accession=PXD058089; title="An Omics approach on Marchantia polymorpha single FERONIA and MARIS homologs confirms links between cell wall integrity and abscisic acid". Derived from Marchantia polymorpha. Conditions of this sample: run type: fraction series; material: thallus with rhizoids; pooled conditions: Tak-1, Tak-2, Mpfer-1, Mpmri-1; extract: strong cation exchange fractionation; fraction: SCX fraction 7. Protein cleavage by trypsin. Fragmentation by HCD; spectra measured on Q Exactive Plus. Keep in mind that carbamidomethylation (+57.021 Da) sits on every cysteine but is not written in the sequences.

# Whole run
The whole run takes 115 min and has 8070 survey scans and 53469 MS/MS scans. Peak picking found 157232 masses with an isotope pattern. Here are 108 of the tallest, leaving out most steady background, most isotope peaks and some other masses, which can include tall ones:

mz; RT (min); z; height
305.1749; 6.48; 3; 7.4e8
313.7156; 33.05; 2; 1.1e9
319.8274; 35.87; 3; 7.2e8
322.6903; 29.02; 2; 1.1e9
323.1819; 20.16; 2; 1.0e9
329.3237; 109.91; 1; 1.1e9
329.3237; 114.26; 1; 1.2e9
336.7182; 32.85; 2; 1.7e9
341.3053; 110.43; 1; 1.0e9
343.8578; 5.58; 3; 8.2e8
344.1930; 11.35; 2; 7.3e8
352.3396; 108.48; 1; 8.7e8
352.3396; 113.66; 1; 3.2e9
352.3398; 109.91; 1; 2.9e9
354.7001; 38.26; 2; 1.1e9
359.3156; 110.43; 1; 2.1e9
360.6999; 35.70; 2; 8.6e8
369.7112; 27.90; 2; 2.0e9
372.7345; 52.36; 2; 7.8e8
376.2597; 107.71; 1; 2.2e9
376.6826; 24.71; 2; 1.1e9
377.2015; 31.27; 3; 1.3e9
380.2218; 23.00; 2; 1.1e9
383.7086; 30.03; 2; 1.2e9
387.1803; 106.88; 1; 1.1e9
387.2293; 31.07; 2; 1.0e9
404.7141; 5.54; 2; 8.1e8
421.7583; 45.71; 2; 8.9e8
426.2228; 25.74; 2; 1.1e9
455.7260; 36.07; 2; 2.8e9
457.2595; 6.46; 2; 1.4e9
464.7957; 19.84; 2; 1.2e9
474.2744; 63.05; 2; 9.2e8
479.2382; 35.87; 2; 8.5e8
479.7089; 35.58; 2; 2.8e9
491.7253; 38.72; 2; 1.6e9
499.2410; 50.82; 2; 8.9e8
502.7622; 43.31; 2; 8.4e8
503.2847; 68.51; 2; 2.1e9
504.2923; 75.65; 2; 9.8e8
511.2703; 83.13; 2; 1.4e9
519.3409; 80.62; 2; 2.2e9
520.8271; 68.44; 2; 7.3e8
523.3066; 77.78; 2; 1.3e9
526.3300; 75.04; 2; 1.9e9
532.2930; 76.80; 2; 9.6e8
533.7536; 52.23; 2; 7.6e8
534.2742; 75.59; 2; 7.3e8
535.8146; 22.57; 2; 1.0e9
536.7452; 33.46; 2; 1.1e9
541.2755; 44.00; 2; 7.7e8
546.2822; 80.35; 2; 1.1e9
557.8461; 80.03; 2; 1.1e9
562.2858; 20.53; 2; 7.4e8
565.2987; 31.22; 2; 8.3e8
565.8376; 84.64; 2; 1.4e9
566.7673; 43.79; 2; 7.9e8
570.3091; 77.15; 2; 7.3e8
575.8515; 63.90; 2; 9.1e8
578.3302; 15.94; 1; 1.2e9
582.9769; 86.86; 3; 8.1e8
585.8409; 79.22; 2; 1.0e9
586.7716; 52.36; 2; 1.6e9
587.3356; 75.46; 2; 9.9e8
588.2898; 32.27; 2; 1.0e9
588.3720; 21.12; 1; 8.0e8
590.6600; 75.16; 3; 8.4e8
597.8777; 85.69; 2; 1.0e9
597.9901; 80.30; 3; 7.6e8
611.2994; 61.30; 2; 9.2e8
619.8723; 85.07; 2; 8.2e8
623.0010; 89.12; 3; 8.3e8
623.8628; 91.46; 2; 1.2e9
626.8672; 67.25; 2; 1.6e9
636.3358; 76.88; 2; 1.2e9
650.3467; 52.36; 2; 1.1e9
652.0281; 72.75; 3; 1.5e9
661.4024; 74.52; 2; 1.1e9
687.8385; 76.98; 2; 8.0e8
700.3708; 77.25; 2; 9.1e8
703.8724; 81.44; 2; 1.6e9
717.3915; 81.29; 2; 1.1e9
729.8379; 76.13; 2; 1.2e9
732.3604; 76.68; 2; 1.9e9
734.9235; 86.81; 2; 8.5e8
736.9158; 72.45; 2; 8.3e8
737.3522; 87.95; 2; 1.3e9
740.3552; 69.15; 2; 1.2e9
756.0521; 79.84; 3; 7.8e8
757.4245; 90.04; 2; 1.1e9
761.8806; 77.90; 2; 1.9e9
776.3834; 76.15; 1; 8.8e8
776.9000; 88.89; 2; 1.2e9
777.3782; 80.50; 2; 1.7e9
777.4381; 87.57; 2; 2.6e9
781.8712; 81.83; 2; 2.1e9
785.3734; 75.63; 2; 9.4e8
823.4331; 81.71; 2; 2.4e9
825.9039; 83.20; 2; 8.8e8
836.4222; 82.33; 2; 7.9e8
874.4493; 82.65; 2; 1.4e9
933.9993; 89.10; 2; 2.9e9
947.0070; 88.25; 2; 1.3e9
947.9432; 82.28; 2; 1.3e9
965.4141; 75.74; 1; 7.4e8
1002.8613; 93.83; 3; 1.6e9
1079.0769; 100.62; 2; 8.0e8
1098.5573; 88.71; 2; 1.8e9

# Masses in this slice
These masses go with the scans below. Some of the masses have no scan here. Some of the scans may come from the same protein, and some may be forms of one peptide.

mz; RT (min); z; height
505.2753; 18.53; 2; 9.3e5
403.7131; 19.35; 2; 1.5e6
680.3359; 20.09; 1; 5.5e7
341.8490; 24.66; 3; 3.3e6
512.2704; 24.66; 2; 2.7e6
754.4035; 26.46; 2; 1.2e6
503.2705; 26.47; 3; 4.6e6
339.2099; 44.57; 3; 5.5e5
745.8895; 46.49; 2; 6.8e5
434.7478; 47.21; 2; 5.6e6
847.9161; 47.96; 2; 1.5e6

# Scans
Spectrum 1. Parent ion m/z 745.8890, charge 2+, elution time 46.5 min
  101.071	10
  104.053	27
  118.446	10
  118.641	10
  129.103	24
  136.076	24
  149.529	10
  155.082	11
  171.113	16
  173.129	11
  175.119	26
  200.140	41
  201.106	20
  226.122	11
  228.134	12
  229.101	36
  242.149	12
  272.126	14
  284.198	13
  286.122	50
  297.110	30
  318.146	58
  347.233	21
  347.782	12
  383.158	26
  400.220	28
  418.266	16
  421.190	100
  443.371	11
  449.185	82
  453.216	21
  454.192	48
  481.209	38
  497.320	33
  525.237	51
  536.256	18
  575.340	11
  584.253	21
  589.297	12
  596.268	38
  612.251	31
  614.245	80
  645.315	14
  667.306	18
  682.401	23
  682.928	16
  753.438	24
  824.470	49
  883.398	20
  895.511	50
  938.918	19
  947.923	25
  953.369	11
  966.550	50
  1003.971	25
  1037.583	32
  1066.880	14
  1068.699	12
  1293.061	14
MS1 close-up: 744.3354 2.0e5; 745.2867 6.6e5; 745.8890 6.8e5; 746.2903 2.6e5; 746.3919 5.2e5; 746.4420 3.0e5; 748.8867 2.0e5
Peptide matches:
1. [Gln->pyro-Glu]-QAAEAAAAAAGQPRPK | 99%
From: Uncharacterized protein (AXG93_4284s1040, A0A176VRM3)
Fragment matches: y4 (497.320) | y6 (682.401) | y7 (753.438) | y8 (824.470) | y9 (895.511) | y10 (966.550) | y11 (1037.583) | b4 (383.158) | b5 (454.192) | b6 (525.237) | b7 (596.268) | b8 (667.306) | y1-H2O (129.103) | a2 (155.082) | int(AAE) (272.126) | immonium Q (101.071)

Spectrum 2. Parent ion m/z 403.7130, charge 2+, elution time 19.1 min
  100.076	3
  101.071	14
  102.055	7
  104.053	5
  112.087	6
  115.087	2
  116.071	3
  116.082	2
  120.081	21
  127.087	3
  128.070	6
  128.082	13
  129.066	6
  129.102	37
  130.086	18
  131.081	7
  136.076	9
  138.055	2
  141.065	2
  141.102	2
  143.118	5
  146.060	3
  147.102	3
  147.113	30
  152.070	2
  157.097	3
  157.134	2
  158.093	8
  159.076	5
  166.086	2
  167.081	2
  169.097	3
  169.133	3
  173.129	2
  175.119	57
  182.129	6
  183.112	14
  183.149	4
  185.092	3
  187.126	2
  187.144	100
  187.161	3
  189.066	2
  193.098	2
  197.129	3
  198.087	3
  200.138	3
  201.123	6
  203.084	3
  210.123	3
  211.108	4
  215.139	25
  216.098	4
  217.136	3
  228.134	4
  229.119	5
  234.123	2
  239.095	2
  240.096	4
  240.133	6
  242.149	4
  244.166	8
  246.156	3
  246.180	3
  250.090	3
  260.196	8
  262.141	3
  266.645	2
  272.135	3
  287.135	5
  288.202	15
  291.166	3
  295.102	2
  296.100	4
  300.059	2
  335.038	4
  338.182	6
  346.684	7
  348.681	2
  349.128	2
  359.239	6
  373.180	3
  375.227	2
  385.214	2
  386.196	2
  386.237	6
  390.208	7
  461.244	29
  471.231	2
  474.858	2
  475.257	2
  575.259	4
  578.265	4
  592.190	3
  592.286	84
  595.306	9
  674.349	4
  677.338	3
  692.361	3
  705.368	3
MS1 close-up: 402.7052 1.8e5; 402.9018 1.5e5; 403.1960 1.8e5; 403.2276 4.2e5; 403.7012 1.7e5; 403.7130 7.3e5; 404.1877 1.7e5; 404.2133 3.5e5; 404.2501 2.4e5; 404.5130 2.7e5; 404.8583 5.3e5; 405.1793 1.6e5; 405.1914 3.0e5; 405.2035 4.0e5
Peptide matches:
1. TLMATNR | 85%
From: C2H2-type domain-containing protein (AXG93_509s1280, A0A176WC35)
Fragment matches: y1 (175.119) | y3 (390.208) | y4 (461.244) | y5 (592.286) | y6 (705.368) | b2 (215.139) | y1-NH3 (158.093) | y2-NH3 (272.135) | y3-NH3 (373.180) | y5-NH3 (575.259) | b2-H2O (197.129) | a2 (187.144) | int(TN-H2O) (198.087) | int(MA) (203.084) | int(TN) (216.098) | int(ATN) (287.135) | immonium M (104.053) | immonium R-NH3 (112.087)

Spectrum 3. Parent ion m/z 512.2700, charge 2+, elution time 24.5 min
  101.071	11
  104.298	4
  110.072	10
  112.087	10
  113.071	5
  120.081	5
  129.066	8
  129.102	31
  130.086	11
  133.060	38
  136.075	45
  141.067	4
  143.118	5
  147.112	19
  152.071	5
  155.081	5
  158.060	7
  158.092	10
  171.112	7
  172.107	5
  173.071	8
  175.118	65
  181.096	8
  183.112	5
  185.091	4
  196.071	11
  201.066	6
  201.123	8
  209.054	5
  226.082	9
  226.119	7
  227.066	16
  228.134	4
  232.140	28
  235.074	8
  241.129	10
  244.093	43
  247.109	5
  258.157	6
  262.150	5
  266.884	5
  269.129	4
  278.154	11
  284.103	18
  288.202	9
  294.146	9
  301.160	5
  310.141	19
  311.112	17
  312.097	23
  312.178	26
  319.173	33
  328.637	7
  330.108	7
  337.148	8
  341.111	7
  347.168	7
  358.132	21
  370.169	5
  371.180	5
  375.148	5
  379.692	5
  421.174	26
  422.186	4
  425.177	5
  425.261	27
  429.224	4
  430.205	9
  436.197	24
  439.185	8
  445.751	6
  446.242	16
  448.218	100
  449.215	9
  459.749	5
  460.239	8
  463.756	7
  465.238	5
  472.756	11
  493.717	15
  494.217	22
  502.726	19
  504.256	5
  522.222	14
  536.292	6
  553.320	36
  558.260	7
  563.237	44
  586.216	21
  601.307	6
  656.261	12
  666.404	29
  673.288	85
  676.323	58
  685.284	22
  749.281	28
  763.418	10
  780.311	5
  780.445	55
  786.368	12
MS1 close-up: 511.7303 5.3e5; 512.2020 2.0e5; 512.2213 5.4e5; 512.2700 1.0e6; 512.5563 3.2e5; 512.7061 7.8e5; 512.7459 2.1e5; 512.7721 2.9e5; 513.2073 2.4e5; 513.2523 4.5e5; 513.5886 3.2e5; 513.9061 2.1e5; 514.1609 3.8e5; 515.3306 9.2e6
Peptide matches:
1. DQNLQLHR | 99%
From: C2H2-type domain-containing protein (AXG93_509s1280, A0A176WC35)
Fragment matches: y1 (175.118) | y2 (312.178) | y3 (425.261) | y4 (553.320) | y5 (666.404) | y6 (780.445) | b2 (244.093) | b3 (358.132) | y1-NH3 (158.092) | y4-NH3 (536.292) | y6-NH3 (763.418) | y7-NH3^2 (446.242) | b2-H2O (226.082) | b2-NH3 (227.066) | b3-NH3 (341.111) | immonium Q (101.071) | immonium H (110.072) | immonium R-NH3 (112.087)

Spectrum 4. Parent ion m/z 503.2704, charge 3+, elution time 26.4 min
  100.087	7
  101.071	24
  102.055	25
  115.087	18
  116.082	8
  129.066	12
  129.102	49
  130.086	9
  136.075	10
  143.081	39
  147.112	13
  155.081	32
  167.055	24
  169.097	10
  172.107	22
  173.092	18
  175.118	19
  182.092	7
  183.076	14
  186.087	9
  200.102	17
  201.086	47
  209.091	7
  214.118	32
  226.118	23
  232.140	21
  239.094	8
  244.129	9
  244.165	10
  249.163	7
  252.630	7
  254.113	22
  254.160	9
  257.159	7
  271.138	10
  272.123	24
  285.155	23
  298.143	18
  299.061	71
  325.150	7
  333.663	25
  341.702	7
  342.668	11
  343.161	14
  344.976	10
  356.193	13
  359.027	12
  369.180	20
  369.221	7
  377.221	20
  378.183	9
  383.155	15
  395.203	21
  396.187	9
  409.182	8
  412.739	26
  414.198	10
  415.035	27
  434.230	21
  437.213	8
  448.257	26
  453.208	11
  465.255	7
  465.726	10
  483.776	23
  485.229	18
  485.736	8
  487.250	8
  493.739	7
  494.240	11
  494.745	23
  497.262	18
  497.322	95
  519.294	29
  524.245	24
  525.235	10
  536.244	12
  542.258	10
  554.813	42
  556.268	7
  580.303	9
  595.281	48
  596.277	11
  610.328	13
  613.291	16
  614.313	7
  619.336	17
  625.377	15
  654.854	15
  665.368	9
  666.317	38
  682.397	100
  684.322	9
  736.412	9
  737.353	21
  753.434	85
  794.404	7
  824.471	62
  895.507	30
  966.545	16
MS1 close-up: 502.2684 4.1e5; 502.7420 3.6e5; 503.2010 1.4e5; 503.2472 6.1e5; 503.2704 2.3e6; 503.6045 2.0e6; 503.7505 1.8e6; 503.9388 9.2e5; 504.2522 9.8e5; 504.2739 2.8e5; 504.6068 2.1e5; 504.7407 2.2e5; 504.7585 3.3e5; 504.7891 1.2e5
Against scan 1, this peptide measures about 17.03 Da heavier. The peaks in common include scan 1's y4, y6, y7, y8, y9 and y10. Shifted by that mass: scan 1's b6 to 542.258, b7 to 613.291, b8 to 684.322.
Peptide matches:
1. QAAEAAAAAAGQPRPK | 99%
From: Uncharacterized protein (AXG93_4284s1040, A0A176VRM3)
Fragment matches: y1 (147.112) | y2 (244.165) | y4 (497.322) | y4^2 (249.163) | y5 (625.377) | y6 (682.397) | y6^2 (341.702) | y7 (753.434) | y7^2 (377.221) | y8 (824.471) | y8^2 (412.739) | y9 (895.507) | y9^2 (448.257) | y10 (966.545) | y10^2 (483.776) | y11^2 (519.294) | y12^2 (554.813) | y13^2 (619.336) | y14^2 (654.854) | b2 (200.102) | b3 (271.138) | b6 (542.258) | b7 (613.291) | b8 (684.322) | y1-H2O (129.102) | y1-NH3 (130.086) | y6-NH3 (665.368) | y7-NH3 (736.412) | y13-H2O^2 (610.328) | b2-H2O (182.092) | b2-NH3 (183.076) | b3-NH3 (254.113) | b4-NH3 (383.155) | b5-H2O (453.208) | b6-H2O (524.245) | b7-H2O (595.281) | b8-H2O (666.317) | b9-H2O (737.353) | a1 (101.071) | a2 (172.107) | prec-H2O^3 (497.262) | int(AA-CO) (115.087) | int(AG) (129.066) | int(AA) (143.081) | int(AE-CO) (173.092) | int(GQ) (186.087) | int(AE) (201.086) | int(AAA) (214.118) | int(QP) (226.118) | int(PR) (254.160) | int(AAE) (272.123) | int(AAAA) (285.155) | int(AAEA) (343.161) | immonium E (102.055)

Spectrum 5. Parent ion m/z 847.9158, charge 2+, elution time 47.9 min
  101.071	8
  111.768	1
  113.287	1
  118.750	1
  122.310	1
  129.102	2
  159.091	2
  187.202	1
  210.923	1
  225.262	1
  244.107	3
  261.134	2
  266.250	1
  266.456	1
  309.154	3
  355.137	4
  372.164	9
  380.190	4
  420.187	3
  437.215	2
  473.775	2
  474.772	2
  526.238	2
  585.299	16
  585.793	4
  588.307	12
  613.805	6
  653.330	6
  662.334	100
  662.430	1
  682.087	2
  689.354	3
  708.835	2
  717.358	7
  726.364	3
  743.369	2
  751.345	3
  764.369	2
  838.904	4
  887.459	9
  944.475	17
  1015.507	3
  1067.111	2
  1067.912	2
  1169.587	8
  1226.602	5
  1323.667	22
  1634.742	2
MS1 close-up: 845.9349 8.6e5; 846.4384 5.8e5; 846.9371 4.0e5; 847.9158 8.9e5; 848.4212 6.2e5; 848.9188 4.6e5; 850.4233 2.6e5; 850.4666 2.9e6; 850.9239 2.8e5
Peptide matches:
1. WGQPGPGAGPTTPGTGTR | 99%
From: C2H2-type domain-containing protein (AXG93_509s1280, A0A176WC35)
Fragment matches: y6 (588.307) | y7 (689.354) | y9 (887.459) | y10 (944.475) | y11 (1015.507) | y13 (1169.587) | y13^2 (585.299) | y14 (1226.602) | y14^2 (613.805) | y15 (1323.667) | y15^2 (662.334) | y16^2 (726.364) | b2 (244.107) | b3 (372.164) | b5 (526.238) | b8 (751.345) | y15-H2O^2 (653.330) | y16-H2O^2 (717.358) | b3-NH3 (355.137) | prec-H2O^2 (838.904) | int(PGPG) (309.154) | int(QPGP) (380.190) | int(PGPGAG) (437.215) | immonium Q (101.071) | immonium W (159.091)

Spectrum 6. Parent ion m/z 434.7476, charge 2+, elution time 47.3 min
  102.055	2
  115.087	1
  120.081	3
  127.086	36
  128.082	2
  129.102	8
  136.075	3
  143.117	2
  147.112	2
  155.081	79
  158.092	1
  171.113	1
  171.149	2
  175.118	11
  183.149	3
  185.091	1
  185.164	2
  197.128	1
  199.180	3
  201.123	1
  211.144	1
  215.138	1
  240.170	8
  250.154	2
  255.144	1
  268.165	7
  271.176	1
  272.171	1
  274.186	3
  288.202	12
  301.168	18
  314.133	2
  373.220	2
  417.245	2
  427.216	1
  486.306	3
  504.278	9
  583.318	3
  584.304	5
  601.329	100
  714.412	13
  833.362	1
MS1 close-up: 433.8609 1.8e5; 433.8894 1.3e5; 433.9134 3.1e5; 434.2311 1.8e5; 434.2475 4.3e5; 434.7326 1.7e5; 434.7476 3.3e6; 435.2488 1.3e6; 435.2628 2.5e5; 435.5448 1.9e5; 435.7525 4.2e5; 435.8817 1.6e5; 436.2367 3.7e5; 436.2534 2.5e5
Peptide matches:
1. GPLPSELR | 99%
From: Uncharacterized protein (AXG93_4284s1040, A0A176VRM3)
Fragment matches: y1 (175.118) | y2 (288.202) | y3 (417.245) | y4 (504.278) | y5 (601.329) | y5^2 (301.168) | y6 (714.412) | b2 (155.081) | b3 (268.165) | y1-NH3 (158.092) | y2-NH3 (271.176) | y5-H2O (583.318) | y5-NH3 (584.304) | b3-H2O (250.154) | a2 (127.086) | a3 (240.170) | int(PL-CO) (183.149) | int(PS) (185.091) | int(PL) (211.144) | int(PSE) (314.133) | int(LPSE) (427.216) | immonium E (102.055)

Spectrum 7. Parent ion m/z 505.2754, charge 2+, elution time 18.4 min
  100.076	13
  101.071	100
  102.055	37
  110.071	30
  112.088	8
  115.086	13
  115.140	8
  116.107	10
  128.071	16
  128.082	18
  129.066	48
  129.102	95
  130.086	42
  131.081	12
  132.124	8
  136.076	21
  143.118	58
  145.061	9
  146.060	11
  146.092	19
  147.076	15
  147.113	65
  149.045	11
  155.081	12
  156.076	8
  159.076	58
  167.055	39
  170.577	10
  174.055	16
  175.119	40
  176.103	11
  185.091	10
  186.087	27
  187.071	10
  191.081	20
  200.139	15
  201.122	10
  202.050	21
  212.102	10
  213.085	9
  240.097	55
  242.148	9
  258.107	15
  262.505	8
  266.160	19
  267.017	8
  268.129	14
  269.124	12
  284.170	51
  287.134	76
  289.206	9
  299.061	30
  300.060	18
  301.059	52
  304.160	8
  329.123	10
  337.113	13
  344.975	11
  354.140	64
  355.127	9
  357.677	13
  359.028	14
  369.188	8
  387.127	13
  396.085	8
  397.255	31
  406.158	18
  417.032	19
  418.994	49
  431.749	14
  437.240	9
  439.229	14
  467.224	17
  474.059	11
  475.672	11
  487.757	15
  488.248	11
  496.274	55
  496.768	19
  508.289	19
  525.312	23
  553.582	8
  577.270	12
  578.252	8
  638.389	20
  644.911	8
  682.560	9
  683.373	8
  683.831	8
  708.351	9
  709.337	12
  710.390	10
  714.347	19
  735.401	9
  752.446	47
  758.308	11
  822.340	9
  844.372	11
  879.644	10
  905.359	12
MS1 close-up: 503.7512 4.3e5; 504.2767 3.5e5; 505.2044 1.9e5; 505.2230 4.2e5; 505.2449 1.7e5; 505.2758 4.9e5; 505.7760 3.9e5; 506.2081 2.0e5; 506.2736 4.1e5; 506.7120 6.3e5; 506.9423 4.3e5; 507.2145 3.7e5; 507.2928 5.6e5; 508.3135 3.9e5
Peptide matches:
1. EQNLQLHK | 99%
From: a variant or close relative of C2H2-type domain-containing protein (AXG93_509s1280, A0A176WC35)
Fragment matches: y1 (147.113) | y2 (284.170) | y3 (397.255) | y4 (525.312) | y5 (638.389) | y6 (752.446) | b2 (258.107) | y1-H2O (129.102) | y1-NH3 (130.086) | y2-H2O (266.160) | y4-NH3 (508.289) | y6-NH3 (735.401) | b2-H2O (240.097) | b3-H2O (354.140) | b3-NH3 (355.127) | b4-H2O (467.224) | a1 (102.055) | prec-H2O^2 (496.274) | prec-NH3^2 (496.768) | immonium Q (101.071) | immonium H (110.071)

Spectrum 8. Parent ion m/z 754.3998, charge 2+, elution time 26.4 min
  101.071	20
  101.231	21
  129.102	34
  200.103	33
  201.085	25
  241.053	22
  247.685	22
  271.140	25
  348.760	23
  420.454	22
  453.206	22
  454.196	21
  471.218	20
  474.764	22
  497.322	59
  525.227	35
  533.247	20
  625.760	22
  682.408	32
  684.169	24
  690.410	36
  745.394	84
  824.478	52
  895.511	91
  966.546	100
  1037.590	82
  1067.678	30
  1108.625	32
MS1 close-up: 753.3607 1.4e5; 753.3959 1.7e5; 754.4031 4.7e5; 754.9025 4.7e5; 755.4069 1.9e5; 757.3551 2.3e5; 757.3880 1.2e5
The same neutral mass as scan 4, in a different charge state and at about the same time. Shared peaks include that scan's b2, b3, y4, y6, y8, y9 and y10.
Peptide matches:
1. QAAEAAAAAAGQPRPK | 99%
From: Uncharacterized protein (AXG93_4284s1040, A0A176VRM3)
Fragment matches: y4 (497.322) | y6 (682.408) | y8 (824.478) | y9 (895.511) | y10 (966.546) | y11 (1037.590) | y12 (1108.625) | b2 (200.103) | b3 (271.140) | b5 (471.218) | y1-H2O (129.102) | b5-H2O (453.206) | b5-NH3 (454.196) | b6-NH3 (525.227) | a1 (101.071) | prec-H2O^2 (745.394)

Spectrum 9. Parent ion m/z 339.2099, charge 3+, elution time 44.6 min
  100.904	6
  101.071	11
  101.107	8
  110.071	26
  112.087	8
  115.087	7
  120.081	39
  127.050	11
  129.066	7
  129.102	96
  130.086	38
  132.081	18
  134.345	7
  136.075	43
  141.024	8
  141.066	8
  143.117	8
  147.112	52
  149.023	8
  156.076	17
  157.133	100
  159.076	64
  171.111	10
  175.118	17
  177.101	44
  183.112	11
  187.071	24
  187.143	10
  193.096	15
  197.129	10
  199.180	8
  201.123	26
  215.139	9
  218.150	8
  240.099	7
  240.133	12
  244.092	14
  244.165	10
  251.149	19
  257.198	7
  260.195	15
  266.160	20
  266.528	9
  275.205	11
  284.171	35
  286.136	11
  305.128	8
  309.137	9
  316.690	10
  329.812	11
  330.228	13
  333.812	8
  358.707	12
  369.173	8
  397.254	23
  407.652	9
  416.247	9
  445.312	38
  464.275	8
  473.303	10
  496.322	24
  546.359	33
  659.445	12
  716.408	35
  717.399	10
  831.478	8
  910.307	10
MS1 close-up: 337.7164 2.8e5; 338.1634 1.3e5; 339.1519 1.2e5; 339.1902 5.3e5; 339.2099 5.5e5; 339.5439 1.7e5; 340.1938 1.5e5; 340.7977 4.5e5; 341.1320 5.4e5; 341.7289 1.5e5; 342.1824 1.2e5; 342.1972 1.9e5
Peptide matches:
1. ALGDLTGIKK | 99%
From: C2H2-type domain-containing protein (AXG93_509s1280, A0A176WC35)
Fragment matches: y1 (147.112) | y2 (275.205) | y4 (445.312) | y5 (546.359) | y6 (659.445) | y6^2 (330.228) | y8 (831.478) | y8^2 (416.247) | y1-H2O (129.102) | y1-NH3 (130.086) | y2-H2O (257.198) | y9-NH3^2 (464.275) | a2 (157.133) | int(LGD) (286.136) | immonium K (101.107)

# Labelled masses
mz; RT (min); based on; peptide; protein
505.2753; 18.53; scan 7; EQNLQLHK; a variant or close relative of C2H2-type domain-containing protein (A0A176WC35)
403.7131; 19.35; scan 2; TLMATNR; C2H2-type domain-containing protein (A0A176WC35)
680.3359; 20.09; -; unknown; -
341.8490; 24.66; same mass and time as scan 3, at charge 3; DQNLQLHR; C2H2-type domain-containing protein (A0A176WC35)
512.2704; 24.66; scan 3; DQNLQLHR; C2H2-type domain-containing protein (A0A176WC35)
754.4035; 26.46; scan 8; QAAEAAAAAAGQPRPK; Uncharacterized protein (A0A176VRM3)
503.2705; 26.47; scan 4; QAAEAAAAAAGQPRPK; Uncharacterized protein (A0A176VRM3)
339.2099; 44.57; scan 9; ALGDLTGIKK; C2H2-type domain-containing protein (A0A176WC35)
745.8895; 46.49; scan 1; [Gln->pyro-Glu]-QAAEAAAAAAGQPRPK; Uncharacterized protein (A0A176VRM3)
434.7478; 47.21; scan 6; GPLPSELR; Uncharacterized protein (A0A176VRM3)
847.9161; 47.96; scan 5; WGQPGPGAGPTTPGTGTR; C2H2-type domain-containing protein (A0A176WC35)

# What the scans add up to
- Scans 1, 4, 6 and 8: 2 peptides of Uncharacterized protein (AXG93_4284s1040, A0A176VRM3). These scans cover residues 410-425 and 466-473 of its 629 residues.
- Scans 2, 3, 5, 7 and 9: 5 peptides of C2H2-type domain-containing protein (AXG93_509s1280, A0A176WC35) or of its close relatives.